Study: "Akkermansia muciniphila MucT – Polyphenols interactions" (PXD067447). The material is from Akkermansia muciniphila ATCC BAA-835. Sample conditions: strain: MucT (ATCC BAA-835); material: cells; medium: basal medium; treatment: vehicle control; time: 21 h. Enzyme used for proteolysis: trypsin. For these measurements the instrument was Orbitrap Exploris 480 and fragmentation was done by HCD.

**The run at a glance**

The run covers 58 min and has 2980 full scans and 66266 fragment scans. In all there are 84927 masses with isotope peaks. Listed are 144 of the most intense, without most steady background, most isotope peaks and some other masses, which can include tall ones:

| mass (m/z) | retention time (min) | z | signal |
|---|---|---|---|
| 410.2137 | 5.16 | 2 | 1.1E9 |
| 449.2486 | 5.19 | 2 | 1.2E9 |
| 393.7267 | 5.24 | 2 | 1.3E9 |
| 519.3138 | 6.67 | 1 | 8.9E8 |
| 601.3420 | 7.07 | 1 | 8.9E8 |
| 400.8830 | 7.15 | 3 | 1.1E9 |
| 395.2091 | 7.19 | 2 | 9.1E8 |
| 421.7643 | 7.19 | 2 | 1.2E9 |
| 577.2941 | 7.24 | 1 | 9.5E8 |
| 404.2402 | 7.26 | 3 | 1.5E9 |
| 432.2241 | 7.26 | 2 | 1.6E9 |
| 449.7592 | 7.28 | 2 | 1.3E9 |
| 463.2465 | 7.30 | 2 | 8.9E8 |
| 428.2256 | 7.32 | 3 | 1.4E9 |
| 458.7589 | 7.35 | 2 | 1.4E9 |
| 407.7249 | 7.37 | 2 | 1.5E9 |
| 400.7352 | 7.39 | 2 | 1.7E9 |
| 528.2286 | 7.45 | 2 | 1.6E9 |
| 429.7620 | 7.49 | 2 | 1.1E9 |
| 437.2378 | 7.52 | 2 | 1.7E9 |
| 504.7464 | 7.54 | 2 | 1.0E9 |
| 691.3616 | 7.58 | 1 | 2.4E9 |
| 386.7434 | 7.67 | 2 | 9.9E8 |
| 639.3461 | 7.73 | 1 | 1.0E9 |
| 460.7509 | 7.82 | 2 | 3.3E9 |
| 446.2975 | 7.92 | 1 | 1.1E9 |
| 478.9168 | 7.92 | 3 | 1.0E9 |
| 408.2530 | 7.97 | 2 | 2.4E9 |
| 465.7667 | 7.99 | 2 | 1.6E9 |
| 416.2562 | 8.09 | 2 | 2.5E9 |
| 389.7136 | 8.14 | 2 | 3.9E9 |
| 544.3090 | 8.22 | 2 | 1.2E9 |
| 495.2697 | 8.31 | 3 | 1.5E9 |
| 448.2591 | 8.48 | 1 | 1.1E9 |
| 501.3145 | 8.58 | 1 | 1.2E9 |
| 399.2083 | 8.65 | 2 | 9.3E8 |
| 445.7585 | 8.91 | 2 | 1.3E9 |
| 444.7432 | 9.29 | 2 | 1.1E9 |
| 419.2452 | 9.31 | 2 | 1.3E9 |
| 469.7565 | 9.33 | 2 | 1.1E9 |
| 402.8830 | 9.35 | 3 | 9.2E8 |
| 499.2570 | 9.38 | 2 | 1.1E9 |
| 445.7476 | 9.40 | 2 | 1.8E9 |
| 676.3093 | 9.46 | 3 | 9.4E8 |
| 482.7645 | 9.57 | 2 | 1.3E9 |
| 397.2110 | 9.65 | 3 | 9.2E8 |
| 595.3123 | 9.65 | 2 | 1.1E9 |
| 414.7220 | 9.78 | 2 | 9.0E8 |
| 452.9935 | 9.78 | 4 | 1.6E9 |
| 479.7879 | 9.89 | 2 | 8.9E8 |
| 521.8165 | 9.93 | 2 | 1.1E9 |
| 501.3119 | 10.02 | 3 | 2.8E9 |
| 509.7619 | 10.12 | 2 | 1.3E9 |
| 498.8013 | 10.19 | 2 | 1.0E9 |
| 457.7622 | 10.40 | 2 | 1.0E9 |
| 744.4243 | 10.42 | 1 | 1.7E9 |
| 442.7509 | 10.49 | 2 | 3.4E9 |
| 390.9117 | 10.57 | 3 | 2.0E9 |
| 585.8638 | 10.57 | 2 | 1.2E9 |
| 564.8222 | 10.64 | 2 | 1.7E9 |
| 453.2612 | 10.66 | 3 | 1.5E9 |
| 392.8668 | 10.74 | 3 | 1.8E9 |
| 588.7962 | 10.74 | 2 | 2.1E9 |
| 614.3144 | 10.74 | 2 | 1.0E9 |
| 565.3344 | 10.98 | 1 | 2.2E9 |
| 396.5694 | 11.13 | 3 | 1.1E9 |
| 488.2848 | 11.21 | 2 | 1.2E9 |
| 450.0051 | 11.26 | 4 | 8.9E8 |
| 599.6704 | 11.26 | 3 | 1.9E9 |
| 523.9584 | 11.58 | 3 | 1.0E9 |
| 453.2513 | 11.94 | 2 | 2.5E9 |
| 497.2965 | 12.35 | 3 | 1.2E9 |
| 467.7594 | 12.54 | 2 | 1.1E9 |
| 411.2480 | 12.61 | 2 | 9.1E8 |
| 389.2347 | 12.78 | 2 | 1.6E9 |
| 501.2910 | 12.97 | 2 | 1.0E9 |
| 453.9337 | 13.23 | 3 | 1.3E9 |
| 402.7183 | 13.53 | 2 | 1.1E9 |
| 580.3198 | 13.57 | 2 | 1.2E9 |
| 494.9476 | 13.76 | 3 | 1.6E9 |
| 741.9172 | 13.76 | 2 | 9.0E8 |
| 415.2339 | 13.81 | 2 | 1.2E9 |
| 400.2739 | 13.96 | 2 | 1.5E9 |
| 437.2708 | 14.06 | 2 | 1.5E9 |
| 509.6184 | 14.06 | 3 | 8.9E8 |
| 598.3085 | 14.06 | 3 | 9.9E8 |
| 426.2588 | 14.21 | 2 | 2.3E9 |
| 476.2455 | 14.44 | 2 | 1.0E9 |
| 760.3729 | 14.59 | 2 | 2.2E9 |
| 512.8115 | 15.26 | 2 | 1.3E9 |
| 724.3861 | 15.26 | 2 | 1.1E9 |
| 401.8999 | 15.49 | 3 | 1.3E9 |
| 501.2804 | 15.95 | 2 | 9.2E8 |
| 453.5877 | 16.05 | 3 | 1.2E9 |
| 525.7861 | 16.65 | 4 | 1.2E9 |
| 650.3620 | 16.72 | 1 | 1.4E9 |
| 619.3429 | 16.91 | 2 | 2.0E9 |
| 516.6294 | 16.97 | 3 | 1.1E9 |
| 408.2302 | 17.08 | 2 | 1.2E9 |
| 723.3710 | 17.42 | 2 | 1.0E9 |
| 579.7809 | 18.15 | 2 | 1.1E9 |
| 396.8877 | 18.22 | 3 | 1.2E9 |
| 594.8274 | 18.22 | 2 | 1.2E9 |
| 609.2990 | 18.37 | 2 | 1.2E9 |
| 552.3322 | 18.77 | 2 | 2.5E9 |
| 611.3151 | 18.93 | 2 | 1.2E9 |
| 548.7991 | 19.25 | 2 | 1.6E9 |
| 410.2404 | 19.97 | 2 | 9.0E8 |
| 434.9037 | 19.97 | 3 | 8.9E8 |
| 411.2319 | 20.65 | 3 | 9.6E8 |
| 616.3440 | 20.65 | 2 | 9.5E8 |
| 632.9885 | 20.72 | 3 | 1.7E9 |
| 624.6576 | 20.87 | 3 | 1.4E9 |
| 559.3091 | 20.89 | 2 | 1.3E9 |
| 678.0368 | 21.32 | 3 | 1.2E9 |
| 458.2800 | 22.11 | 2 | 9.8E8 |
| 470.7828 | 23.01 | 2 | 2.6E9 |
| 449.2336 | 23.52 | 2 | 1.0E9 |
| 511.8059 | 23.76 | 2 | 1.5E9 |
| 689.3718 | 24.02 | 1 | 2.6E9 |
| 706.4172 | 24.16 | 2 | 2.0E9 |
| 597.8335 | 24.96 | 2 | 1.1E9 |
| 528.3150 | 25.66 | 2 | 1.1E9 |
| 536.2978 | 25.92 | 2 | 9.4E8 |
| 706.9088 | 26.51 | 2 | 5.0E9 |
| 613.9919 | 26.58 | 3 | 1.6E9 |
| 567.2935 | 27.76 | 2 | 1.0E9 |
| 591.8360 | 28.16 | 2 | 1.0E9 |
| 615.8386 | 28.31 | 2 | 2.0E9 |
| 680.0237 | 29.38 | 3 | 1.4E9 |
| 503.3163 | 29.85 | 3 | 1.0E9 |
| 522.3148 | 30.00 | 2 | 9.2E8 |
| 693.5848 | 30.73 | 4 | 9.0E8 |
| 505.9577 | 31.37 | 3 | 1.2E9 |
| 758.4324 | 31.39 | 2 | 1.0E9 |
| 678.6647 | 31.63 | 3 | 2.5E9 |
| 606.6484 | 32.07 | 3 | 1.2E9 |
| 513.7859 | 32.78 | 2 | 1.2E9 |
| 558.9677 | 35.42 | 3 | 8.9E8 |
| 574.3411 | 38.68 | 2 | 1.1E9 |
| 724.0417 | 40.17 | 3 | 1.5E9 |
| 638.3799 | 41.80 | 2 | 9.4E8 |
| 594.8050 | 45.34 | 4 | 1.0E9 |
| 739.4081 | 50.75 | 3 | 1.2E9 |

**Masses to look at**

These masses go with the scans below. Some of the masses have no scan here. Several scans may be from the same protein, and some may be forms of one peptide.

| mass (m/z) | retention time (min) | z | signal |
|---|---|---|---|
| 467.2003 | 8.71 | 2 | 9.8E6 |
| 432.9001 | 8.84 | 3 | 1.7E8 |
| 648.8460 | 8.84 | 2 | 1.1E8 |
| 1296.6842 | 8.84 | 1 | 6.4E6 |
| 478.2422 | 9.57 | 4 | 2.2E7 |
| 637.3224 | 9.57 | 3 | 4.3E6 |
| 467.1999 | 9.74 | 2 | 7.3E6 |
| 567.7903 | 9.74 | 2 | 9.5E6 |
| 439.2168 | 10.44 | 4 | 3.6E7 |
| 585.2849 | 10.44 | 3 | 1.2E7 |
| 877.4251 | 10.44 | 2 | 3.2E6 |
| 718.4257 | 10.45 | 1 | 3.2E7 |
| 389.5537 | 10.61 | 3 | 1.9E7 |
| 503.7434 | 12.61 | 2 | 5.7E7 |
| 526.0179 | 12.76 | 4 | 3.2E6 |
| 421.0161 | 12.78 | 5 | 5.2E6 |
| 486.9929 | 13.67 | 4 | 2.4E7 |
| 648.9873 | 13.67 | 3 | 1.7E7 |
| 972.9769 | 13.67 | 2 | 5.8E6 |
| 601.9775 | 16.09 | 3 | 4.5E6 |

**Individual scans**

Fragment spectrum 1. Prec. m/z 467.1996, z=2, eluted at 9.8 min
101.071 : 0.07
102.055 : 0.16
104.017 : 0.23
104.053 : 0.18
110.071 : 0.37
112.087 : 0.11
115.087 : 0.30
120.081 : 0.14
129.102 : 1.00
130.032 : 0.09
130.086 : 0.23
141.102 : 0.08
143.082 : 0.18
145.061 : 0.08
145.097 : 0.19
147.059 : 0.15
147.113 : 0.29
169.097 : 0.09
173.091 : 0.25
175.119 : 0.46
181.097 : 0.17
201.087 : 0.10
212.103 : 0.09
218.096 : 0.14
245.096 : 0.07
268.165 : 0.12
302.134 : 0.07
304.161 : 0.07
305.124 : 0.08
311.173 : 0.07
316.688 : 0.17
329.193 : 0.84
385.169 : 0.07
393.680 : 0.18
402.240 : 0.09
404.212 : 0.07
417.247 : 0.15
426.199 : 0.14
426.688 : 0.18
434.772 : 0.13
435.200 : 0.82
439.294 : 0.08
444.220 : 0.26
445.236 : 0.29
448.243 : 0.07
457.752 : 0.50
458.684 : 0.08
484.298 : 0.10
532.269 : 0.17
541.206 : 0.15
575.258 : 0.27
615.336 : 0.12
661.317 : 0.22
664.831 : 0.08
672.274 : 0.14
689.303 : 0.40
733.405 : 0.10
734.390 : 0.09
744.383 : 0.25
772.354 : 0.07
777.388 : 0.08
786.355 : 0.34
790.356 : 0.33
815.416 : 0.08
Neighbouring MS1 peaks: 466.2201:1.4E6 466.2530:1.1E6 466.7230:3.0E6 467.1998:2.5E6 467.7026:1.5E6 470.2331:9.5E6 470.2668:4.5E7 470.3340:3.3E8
Assignments: y1 (175.119); y3 (329.193); y4 (444.220); y5 (575.258); y6 (689.303); y7 (786.355); y7(2+) (393.680); b2 (245.096); y6-NH3 (672.274); y7-NH3(2+) (385.169); b2-CH4SO (181.097); b5-CH4SO (541.206); precursor-CH4SO(2+) (435.200); precursor-NH3(2+) (458.684); Imm-M (104.053); Imm-R-NH3 (112.087)
First choice: M(+15.99)PNMDGPR
Probability: 0.99
Source protein: EF-hand domain-containing protein (CXT95_04280, A0AAX0WLT7)

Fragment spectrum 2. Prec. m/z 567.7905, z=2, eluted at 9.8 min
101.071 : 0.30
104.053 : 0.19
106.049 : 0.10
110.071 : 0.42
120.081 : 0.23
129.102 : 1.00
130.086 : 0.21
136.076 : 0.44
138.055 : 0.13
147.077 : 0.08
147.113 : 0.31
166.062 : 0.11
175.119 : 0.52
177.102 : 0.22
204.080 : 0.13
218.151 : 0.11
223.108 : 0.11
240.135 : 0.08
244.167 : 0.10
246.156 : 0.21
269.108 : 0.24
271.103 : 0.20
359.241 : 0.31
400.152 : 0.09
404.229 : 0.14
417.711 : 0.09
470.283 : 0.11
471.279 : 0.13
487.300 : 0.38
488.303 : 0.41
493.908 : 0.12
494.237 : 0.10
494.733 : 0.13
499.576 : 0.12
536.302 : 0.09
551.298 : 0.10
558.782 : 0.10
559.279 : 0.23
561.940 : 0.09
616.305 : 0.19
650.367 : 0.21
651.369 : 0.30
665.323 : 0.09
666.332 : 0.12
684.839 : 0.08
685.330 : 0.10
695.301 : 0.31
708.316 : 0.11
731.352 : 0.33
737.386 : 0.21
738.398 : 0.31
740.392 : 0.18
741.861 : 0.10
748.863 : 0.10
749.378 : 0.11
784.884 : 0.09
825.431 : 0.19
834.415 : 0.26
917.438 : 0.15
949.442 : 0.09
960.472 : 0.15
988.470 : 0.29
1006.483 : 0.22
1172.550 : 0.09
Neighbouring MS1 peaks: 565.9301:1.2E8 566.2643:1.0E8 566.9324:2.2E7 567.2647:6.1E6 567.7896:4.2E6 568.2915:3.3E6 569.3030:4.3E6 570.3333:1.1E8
Assignments: y1 (147.113); y2 (218.151); y3 (404.229); y8 (1006.483); b6 (731.352); b7 (917.438); b8 (988.470); b8(2+) (494.733); y1-H2O (129.102); y1-NH3 (130.086); a8 (960.472); precursor-H2O(2+) (558.782); precursor-NH3(2+) (559.279); Imm-M (104.053)
First choice: KAMREDWAK
Probability: 0.98
Source protein: EF-hand domain-containing protein (CXT95_04280, A0AAX0WLT7)

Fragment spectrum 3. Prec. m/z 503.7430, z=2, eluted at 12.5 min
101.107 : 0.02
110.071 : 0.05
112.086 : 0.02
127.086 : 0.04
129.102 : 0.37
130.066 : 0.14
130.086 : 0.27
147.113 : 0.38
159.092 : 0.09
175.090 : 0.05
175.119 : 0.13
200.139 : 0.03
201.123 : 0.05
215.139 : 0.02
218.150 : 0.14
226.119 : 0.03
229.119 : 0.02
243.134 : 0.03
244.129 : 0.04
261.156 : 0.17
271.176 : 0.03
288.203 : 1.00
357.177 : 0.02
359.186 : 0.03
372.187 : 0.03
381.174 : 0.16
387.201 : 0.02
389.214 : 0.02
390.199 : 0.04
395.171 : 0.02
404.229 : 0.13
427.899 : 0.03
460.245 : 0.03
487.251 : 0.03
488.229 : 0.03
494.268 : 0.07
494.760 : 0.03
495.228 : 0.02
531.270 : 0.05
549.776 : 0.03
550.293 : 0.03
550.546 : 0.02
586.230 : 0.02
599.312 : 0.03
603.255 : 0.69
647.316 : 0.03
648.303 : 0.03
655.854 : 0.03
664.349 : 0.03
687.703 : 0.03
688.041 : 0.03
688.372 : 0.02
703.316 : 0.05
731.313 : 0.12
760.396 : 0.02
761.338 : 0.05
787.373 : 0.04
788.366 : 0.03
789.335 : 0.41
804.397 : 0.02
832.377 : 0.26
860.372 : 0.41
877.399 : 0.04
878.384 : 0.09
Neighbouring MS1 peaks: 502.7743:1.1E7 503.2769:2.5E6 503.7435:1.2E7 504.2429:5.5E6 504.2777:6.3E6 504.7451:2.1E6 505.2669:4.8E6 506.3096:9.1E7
Against scan 2, this peptide measures about 128.09 Da lighter. The peaks in common include that scan's y1, y2 and y3. Moved by the same mass: scan 2's b6 to 603.255 (b5 here), b7 to 789.335 (b6 here), b8 to 860.372 (b7 here).
Assignments: y1 (147.113); y2 (218.150); y3 (404.229); y5 (648.303); y6 (804.397); b3 (359.186); b4 (488.229); b5 (603.255); b6 (789.335); b6(2+) (395.171); b7 (860.372); y1-H2O (129.102); y1-NH3 (130.086); y2-H2O (200.139); y2-NH3 (201.123); y3-NH3 (387.201); y6-NH3 (787.373); b5-NH3 (586.230); a2 (175.090); a6 (761.338); a7 (832.377); precursor-NH3(2+) (495.228); Imm-K (101.107); Imm-R-NH3 (112.086); Imm-W (159.092)
First choice: AMREDWAK
Probability: 0.99
Source protein: EF-hand domain-containing protein (CXT95_04280, A0AAX0WLT7)

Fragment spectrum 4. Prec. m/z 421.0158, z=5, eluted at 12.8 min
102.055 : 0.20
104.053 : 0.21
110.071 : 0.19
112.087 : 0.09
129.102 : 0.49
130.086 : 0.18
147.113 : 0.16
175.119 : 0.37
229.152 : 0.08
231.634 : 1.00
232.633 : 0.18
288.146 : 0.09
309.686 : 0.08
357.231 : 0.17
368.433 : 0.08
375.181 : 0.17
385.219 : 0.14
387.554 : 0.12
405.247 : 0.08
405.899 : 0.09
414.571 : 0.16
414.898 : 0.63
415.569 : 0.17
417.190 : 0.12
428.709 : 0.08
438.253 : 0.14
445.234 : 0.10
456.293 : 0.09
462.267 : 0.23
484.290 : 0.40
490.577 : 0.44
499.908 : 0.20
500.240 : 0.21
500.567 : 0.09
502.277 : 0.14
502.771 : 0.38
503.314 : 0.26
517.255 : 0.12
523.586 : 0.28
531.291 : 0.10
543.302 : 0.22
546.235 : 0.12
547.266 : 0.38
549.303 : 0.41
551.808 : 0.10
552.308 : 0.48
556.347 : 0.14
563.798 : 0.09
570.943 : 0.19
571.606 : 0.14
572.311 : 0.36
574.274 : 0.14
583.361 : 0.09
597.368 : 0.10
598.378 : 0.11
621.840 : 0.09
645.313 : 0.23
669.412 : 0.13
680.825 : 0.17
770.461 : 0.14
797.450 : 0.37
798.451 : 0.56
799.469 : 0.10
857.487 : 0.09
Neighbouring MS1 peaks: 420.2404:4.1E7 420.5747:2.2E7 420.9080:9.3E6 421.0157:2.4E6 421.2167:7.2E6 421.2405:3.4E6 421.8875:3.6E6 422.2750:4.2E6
Assignments: y1 (147.113); y4 (462.267); b2 (288.146); b3 (417.190); b4 (546.235); b10(2+) (645.313); b11(2+) (680.825); b12(3+) (499.908); b13(3+) (523.586); b14(3+) (547.266); b15(3+) (570.943); y1-H2O (129.102); y1-NH3 (130.086); Imm-E (102.055); Imm-M (104.053); Imm-H (110.071); Imm-R-NH3 (112.087); b12(3+) 13C (500.240)
First choice: RMEEMKARQEAHAAAMIK
Probability: 0.99
Source protein: EF-hand domain-containing protein (CXT95_04280, A0AAX0WLT7)
Likely co-fragmented peptide: VREVIAEMRR [z=3] - y1 (175.119); b3 (385.219); b4 (484.290); b5 (597.368); b7 (797.450)

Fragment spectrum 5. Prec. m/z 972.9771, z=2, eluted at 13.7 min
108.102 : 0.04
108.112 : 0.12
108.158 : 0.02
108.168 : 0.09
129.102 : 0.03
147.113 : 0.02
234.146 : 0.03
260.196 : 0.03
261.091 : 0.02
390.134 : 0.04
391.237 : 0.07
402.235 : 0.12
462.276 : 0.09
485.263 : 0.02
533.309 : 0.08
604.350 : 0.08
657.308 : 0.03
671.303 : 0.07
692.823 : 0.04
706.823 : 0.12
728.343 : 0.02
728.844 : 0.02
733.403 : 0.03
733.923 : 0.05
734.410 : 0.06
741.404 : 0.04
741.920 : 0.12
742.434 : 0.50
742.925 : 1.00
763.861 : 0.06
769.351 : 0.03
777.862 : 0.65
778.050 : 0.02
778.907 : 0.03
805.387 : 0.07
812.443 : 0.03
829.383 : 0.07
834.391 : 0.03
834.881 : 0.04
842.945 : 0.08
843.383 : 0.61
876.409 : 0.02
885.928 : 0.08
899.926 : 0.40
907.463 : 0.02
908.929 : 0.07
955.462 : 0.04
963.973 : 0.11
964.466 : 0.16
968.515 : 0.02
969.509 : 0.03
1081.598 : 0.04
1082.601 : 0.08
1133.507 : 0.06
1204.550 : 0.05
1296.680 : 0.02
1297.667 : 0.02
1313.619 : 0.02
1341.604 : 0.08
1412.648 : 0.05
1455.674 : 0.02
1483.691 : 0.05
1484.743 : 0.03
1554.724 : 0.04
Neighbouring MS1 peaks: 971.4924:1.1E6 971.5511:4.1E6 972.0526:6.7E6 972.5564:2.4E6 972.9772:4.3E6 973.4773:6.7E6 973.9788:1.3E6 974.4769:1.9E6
Against scan 4, the neutral mass is about 156.10 Da lighter. Recurring here: that scan's y1 and y4. Shifted by that mass: that scan's b3 to 261.091 (b2 here), b4 to 390.134 (b3 here).
Assignments: y1 (147.113); y2 (260.196); y3 (391.237); y4 (462.276); y5 (533.309); y6 (604.350); y7 (741.404); y8 (812.443); y12 (1296.680); y15(2+) (842.945); y16(2+) (907.463); b2 (261.091); b3 (390.134); b7 (876.409); b9 (1133.507); b10 (1204.550); b11 (1341.604); b11(2+) (671.303); b12 (1412.648); b12(2+) (706.823); b13 (1483.691); b14 (1554.724); b14(2+) (777.862); b15(2+) (843.383); b16(2+) (899.926); y1-H2O (129.102); b14-NH3(2+) (769.351); b15-H2O(2+) (834.391); b15-NH3(2+) (834.881); a11 (1313.619); precursor-H2O(2+) (963.973); precursor-NH3(2+) (964.466)
First choice: MEEMKARQEAHAAAMIK
Probability: 0.99
Source protein: EF-hand domain-containing protein (CXT95_04280, A0AAX0WLT7)

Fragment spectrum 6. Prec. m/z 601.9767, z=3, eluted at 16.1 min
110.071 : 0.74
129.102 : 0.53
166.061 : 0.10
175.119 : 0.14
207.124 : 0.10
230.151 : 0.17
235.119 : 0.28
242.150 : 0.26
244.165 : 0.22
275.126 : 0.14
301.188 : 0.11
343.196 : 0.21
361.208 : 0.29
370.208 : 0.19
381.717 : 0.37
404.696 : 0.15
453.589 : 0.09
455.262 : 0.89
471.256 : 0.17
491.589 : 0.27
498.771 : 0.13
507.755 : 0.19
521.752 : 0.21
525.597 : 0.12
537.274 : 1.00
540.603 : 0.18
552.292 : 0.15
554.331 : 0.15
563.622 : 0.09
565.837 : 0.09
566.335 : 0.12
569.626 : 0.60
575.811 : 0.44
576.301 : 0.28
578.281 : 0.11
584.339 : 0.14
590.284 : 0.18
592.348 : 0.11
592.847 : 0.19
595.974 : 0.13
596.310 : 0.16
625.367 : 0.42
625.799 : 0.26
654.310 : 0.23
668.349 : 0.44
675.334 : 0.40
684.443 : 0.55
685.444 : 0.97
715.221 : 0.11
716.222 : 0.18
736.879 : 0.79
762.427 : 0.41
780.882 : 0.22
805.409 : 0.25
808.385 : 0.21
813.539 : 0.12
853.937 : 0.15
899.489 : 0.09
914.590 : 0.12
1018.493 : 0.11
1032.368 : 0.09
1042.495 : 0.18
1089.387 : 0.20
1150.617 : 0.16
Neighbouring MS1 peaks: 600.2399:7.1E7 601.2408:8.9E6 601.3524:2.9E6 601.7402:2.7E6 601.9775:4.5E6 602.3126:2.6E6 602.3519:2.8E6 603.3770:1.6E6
Assignments: y2 (244.165); y3 (301.188); y5 (455.262); y6 (554.331); y7 (625.367); y8 (762.427); y8(2+) (381.717); y9 (899.489); y10(2+) (498.771); y12 (1150.617); y12(2+) (575.811); y14(2+) (668.349); y15(2+) (736.879); y15(3+) (491.589); y16(2+) (805.409); y16(3+) (537.274); y17(2+) (853.937); y17(3+) (569.626); b4(2+) (235.119); b6 (654.310); b8 (808.385); b8(2+) (404.696); b10 (1042.495); b10(2+) (521.752); b11(2+) (590.284); b12(2+) (625.799); b13(2+) (675.334); b16(2+) (780.882); y1-H2O (129.102); precursor-H2O(3+) (595.974); int(HH) (275.126); Imm-H (110.071); precursor-H2O(3+) 13C (596.310)
First choice: PPHHGQPGPHHAVPGGPK
Probability: 0.99
Source protein: EF-hand domain-containing protein (CXT95_04280, A0AAX0WLT7)

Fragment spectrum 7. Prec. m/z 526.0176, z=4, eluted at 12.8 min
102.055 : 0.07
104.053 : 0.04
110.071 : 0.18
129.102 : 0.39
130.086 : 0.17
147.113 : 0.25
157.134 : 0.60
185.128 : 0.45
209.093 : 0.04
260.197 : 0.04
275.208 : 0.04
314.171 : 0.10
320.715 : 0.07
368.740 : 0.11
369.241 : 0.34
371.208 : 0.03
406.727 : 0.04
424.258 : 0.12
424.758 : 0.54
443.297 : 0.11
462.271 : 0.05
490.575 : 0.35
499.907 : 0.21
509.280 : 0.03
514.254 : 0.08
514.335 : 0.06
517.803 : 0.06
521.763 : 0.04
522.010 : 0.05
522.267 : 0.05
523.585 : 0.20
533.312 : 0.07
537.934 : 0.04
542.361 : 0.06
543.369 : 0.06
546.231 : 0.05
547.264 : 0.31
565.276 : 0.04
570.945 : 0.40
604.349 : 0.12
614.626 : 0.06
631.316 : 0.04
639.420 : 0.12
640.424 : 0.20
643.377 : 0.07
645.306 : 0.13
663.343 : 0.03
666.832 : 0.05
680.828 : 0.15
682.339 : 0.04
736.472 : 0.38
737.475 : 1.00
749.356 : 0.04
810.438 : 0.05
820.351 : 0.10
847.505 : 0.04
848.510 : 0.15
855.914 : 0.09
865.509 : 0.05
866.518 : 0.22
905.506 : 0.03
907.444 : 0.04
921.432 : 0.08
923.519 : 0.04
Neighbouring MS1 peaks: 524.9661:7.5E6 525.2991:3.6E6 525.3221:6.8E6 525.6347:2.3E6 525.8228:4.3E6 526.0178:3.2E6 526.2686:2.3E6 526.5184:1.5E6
The same neutral mass as scan 4, at another charge and at about the same time. Recurring here: that scan's b10(2+), b11(2+), b12(3+), b13(3+), b14(3+), b15(3+), y1 and y4.
Assignments: y1 (147.113); y2 (260.197); y4 (462.271); y5 (533.312); y6 (604.349); y7(2+) (371.208); y8(2+) (406.727); b4 (546.231); b10(2+) (645.306); b11(2+) (680.828); b12(2+) (749.356); b12(3+) (499.907); b13(3+) (523.585); b14(3+) (547.264); b15(2+) (855.914); b15(3+) (570.945); b16(2+) (921.432); b16(3+) (614.626); y1-H2O (129.102); y1-NH3 (130.086); precursor-NH3(4+) (521.763); Imm-E (102.055); Imm-M (104.053); Imm-H (110.071); precursor-NH3(4+) 13C (522.010)
First choice: RMEEMKARQEAHAAAMIK
Probability: 0.99
Source protein: EF-hand domain-containing protein (CXT95_04280, A0AAX0WLT7)
Likely co-fragmented peptide: AIEPPPGIKK [z=2] - b2 (185.128); y2 (275.208); b3 (314.171); y6 (639.420); y7 (736.472); y8 (865.509)

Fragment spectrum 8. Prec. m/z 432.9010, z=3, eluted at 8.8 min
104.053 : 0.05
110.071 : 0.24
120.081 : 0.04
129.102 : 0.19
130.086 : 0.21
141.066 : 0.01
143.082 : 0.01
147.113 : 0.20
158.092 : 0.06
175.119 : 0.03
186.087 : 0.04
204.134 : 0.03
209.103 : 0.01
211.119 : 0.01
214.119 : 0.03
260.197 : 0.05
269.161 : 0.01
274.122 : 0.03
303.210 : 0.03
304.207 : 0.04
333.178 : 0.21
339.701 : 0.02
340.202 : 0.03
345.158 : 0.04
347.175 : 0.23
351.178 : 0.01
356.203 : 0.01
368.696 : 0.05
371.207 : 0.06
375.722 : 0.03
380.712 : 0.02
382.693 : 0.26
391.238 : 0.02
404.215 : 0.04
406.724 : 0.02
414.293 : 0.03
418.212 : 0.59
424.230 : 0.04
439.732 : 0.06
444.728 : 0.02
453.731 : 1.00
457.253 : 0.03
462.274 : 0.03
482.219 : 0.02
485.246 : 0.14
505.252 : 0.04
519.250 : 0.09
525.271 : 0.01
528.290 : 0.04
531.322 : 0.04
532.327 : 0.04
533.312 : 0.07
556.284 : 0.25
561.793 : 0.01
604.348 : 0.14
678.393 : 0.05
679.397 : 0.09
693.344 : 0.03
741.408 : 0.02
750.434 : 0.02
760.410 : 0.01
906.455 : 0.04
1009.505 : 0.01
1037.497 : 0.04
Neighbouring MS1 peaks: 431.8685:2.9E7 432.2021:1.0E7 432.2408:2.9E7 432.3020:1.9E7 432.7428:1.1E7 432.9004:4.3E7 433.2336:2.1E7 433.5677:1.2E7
Compared with scan 5, this peptide measures about 648.26 Da lighter. Shared peaks include that scan's y1, y2, y3, y4, y5, y6 and y7. Moved by the same mass, divided by the ion's charge: that scan's b9 to 485.246 (b4 here), b10 to 556.284 (b5 here), b11 to 693.344 (b6 here), b11(2+) to 347.175 (b6(2+) here), b12(2+) to 382.693 (b7(2+) here).
Assignments: y1 (147.113); y2 (260.197); y3 (391.238); y4 (462.274); y5 (533.312); y6 (604.348); y7 (741.408); y7(2+) (371.207); y8(2+) (406.724); b3 (356.203); b4 (485.246); b5 (556.284); b6 (693.344); b6(2+) (347.175); b7(2+) (382.693); b8(2+) (418.212); b9 (906.455); b9(2+) (453.731); b10 (1037.497); b10(2+) (519.250); y1-H2O (129.102); y1-NH3 (130.086); b2-NH3 (211.119); b9-H2O(2+) (444.728); a4 (457.253); a5 (528.290); a10 (1009.505); int(AA) (143.082); int(AH) (209.103); int(AAA) (214.119); int(AAM) (274.122); int(AAAM) (345.158); int(AHAA) (351.178); Imm-M (104.053); Imm-H (110.071)
First choice: ARQEAHAAAMIK
Probability: 0.99
Source protein: EF-hand domain-containing protein (CXT95_04280, A0AAX0WLT7)

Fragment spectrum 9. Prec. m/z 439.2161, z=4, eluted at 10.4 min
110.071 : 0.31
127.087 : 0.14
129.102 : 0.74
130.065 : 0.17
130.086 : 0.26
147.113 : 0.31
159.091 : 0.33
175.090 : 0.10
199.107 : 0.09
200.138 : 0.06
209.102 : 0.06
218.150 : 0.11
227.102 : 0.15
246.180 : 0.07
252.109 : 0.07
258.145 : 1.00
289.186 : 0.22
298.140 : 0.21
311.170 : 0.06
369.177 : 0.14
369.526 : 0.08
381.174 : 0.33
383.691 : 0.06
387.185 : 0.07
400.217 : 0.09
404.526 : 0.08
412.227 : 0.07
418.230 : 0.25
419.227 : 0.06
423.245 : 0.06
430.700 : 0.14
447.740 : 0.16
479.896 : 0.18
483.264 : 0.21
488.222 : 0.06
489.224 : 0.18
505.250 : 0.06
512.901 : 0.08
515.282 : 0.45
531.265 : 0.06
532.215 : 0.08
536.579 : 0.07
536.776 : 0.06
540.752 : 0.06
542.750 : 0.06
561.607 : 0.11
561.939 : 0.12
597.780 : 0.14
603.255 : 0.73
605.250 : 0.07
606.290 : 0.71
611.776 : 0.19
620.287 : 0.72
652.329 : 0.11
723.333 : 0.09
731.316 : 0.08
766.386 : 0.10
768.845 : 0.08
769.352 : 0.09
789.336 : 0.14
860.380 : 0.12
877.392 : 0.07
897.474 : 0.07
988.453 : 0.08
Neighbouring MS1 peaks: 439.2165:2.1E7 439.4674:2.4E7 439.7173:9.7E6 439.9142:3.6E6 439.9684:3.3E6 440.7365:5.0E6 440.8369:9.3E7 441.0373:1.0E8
Relative to scan 3, this peptide measures about 747.36 Da heavier. The peaks in common include scan 3's b4, b5, b6, b7, y1 and y2. Shifted by that mass, divided by the ion's charge: scan 3's b6(2+) to 768.845 (b13(2+) here).
Assignments: y1 (147.113); y2 (218.150); y3 (289.186); y4 (418.230); y5 (515.282); y5(2+) (258.145); y6 (652.329); y7 (766.386); y7(2+) (383.691); y8(2+) (447.740); y9(2+) (483.264); y14(3+) (561.607); b4 (488.222); b5 (603.255); b6 (789.336); b7 (860.380); b8 (988.453); b10(2+) (620.287); b12(3+) (489.224); b13(2+) (768.845); b13(3+) (512.901); b14(3+) (536.579); y1-H2O (129.102); y1-NH3 (130.086); y2-H2O (200.138); y4-H2O (400.217); b9-H2O(2+) (542.750); b10-NH3(2+) (611.776); a2 (175.090); int(PE-CO) (199.107); int(PE) (227.102); int(NH) (252.109); int(PEA) (298.140); int(PEAA) (369.177); int(MRED) (532.215); Imm-H (110.071); Imm-W (159.091); y14(3+) 13C (561.939); b13(2+) 13C (769.352)
First choice: AMREDWAKNHPEAAK
Probability: 0.99
Source protein: EF-hand domain-containing protein (CXT95_04280, A0AAX0WLT7)

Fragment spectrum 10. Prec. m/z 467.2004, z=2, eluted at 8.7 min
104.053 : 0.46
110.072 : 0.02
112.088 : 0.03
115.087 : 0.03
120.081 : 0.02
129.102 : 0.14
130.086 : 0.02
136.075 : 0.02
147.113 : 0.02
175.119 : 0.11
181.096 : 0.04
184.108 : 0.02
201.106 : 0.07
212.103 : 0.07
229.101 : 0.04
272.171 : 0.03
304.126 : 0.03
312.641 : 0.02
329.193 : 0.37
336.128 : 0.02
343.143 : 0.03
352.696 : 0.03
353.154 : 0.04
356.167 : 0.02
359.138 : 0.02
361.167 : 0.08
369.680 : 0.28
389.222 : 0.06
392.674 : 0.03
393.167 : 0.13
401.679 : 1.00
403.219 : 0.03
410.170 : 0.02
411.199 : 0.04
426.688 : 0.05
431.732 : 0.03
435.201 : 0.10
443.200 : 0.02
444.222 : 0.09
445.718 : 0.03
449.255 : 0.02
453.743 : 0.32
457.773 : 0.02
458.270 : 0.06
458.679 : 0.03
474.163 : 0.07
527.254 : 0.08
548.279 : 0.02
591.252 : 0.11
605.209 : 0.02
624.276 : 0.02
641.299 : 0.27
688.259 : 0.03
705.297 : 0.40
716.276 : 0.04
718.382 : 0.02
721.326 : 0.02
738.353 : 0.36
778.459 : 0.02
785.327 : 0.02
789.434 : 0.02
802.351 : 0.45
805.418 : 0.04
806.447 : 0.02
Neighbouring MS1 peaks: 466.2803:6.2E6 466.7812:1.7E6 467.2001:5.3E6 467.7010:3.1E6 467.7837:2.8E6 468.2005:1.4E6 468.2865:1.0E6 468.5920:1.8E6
The same precursor as scan 1. A modification may sit on another residue here, which would move the fragments between the two sites. Shared peaks include scan 1's y1, y3 and y4.
Assignments: y1 (175.119); y2 (272.171); y3 (329.193); y4 (444.222); y5 (591.252); y6 (705.297); y6(2+) (353.154); y7 (802.351); y7(2+) (401.679); b2 (229.101); b3 (343.143); b5 (605.209); y5-CH4SO (527.254); y6-CH4SO (641.299); y7-CH4SO (738.353); y7-NH3 (785.327); y7-CH4SO(2+) (369.680); y7-H2O(2+) (392.674); y7-NH3(2+) (393.167); a2 (201.106); precursor-CH4SO(2+) (435.201); precursor-NH3(2+) (458.679); int(PN-CO) (184.108); int(PN) (212.103); int(PNM(+15.99)) (359.138); int(PNM(+15.99)D) (474.163); Imm-M (104.053); Imm-R-NH3 (112.088)
First choice: MPNM(+15.99)DGPR
Probability: 0.99
Source protein: EF-hand domain-containing protein (CXT95_04280, A0AAX0WLT7)

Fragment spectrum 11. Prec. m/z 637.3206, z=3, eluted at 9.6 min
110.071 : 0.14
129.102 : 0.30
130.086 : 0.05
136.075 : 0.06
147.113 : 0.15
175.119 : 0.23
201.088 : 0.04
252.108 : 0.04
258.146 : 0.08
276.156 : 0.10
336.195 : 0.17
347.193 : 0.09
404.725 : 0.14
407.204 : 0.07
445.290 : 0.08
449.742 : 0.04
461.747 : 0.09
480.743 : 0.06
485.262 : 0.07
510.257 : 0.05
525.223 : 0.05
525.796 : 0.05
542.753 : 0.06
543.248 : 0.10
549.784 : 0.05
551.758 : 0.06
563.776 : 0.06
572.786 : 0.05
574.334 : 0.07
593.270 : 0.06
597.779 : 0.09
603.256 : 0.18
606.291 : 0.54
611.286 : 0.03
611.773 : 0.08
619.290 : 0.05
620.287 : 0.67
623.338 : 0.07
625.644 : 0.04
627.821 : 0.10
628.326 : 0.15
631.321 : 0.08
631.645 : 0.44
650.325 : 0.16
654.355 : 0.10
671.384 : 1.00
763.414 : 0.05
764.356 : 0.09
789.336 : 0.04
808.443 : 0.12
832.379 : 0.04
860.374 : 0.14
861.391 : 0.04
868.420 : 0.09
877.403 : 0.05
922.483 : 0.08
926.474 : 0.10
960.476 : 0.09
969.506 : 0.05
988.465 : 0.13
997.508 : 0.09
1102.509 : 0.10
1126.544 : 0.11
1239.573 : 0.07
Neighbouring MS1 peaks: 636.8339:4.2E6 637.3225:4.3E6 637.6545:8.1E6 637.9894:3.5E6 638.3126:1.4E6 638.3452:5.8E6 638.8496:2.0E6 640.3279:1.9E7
Relative to scan 9, this peptide measures about 156.10 Da heavier. The peaks in common include that scan's b5, b6, b7, b8 and b10(2+). Shifted by that mass, divided by the ion's charge: scan 9's y3 to 445.290 (y4 here), y4 to 574.334 (y5 here), y5 to 671.384 (y6 here), y5(2+) to 336.195 (y6(2+) here), y6 to 808.443 (y7 here).
Assignments: y1 (175.119); y4 (445.290); y5 (574.334); y6 (671.384); y6(2+) (336.195); y7 (808.443); y7(2+) (404.725); y8 (922.483); y8(2+) (461.747); y9(2+) (525.796); y11(2+) (654.355); b5 (603.256); b6 (789.336); b7 (860.374); b8 (988.465); b9 (1102.509); b9(2+) (551.758); b10 (1239.573); b10(2+) (620.287); b15(2+) (868.420); b9-H2O(2+) (542.753); b9-NH3(2+) (543.248); b10-H2O(2+) (611.286); b10-NH3(2+) (611.773); a7 (832.379); a8 (960.476); precursor-H2O(3+) (631.321); precursor-NH3(3+) (631.645); int(EA) (201.088); int(NH) (252.108); Imm-H (110.071)
First choice: AMREDWAKNHPEAAKR
Probability: 0.99
Source protein: EF-hand domain-containing protein (CXT95_04280, A0AAX0WLT7)
Likely co-fragmented peptide: RYSKDLYAEK [z=2] - y1 (147.113); y2 (276.156); y3 (347.193); b3 (407.204); y4 (510.257); y5 (623.338); b5 (650.325); b6 (763.414); b7 (926.474); b8 (997.508)

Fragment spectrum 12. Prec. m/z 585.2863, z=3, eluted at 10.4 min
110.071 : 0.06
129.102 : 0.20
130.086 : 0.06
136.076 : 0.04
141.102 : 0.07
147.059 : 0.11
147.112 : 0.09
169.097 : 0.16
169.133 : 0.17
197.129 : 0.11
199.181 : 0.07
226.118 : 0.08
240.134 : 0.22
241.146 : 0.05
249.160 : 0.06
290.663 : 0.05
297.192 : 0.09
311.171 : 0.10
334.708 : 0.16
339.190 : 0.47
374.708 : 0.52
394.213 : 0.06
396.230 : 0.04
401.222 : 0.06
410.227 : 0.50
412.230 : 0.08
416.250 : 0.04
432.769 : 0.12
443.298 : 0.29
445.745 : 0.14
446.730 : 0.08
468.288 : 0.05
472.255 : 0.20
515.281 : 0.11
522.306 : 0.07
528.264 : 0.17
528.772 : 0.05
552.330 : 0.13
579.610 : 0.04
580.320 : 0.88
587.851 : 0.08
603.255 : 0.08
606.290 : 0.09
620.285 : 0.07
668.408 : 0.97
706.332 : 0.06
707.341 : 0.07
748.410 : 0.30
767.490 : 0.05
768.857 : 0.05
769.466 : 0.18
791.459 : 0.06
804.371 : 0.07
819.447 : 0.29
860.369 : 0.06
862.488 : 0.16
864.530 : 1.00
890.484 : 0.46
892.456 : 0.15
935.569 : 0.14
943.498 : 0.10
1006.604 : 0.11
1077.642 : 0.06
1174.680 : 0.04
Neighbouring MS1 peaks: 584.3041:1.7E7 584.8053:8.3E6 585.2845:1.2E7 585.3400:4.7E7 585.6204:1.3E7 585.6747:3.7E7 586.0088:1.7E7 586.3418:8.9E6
Same neutral mass as scan 9, at another charge and at about the same time. Shared peaks include scan 9's b5, b7, b10(2+), b13(2+), y1 and y5.
Assignments: y1 (147.112); y5 (515.281); b5 (603.255); b7 (860.369); b10(2+) (620.285); b13(2+) (768.857); b14(2+) (804.371); y1-H2O (129.102); y1-NH3 (130.086); precursor-NH3(3+) (579.610); Imm-H (110.071)
First choice: AMREDWAKNHPEAAK
Probability: 0.90
Source protein: EF-hand domain-containing protein (CXT95_04280, A0AAX0WLT7)
Likely co-fragmented peptide: RAPSPAPAAAPVPQPAKK [z=3] - b4 (412.230); y4 (443.298); b6 (580.320); y6 (668.408); b8 (748.410); b9 (819.447); y8 (864.530); b10 (890.484); y9 (935.569); y10 (1006.604); y11 (1077.642)

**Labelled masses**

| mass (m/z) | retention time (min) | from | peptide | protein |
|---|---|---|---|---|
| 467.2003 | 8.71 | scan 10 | MPNM(+15.99)DGPR | EF-hand domain-containing protein (A0AAX0WLT7) |
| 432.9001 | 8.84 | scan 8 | ARQEAHAAAMIK | EF-hand domain-containing protein (A0AAX0WLT7) |
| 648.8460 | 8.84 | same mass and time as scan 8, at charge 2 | ARQEAHAAAMIK | EF-hand domain-containing protein (A0AAX0WLT7) |
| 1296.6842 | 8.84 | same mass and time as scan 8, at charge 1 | ARQEAHAAAMIK | EF-hand domain-containing protein (A0AAX0WLT7) |
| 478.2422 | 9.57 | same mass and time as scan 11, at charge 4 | AMREDWAKNHPEAAKR | EF-hand domain-containing protein (A0AAX0WLT7) |
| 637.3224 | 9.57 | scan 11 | AMREDWAKNHPEAAKR | EF-hand domain-containing protein (A0AAX0WLT7) |
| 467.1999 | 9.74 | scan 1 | M(+15.99)PNMDGPR | EF-hand domain-containing protein (A0AAX0WLT7) |
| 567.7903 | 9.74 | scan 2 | KAMREDWAK | EF-hand domain-containing protein (A0AAX0WLT7) |
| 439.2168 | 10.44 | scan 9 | AMREDWAKNHPEAAK | EF-hand domain-containing protein (A0AAX0WLT7) |
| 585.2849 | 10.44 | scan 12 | AMREDWAKNHPEAAK | EF-hand domain-containing protein (A0AAX0WLT7) |
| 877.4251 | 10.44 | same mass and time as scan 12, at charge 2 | AMREDWAKNHPEAAK | EF-hand domain-containing protein (A0AAX0WLT7) |
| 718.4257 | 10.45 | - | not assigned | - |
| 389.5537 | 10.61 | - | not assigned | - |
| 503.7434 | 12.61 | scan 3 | AMREDWAK | EF-hand domain-containing protein (A0AAX0WLT7) |
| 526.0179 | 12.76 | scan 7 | RMEEMKARQEAHAAAMIK | EF-hand domain-containing protein (A0AAX0WLT7) |
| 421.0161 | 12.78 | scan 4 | RMEEMKARQEAHAAAMIK | EF-hand domain-containing protein (A0AAX0WLT7) |
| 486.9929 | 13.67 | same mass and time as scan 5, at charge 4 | MEEMKARQEAHAAAMIK | EF-hand domain-containing protein (A0AAX0WLT7) |
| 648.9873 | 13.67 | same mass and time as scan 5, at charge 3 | MEEMKARQEAHAAAMIK | EF-hand domain-containing protein (A0AAX0WLT7) |
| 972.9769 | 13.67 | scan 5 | MEEMKARQEAHAAAMIK | EF-hand domain-containing protein (A0AAX0WLT7) |
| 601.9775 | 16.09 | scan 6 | PPHHGQPGPHHAVPGGPK | EF-hand domain-containing protein (A0AAX0WLT7) |

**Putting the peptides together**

- Scans 1, 2, 3, 4, 5, 6, 7, 8, 9, 10, 11 and 12: 9 peptides of EF-hand domain-containing protein (CXT95_04280, A0AAX0WLT7). These scans cover residues 175-208, 227-244 and 248-255 of its 373 residues.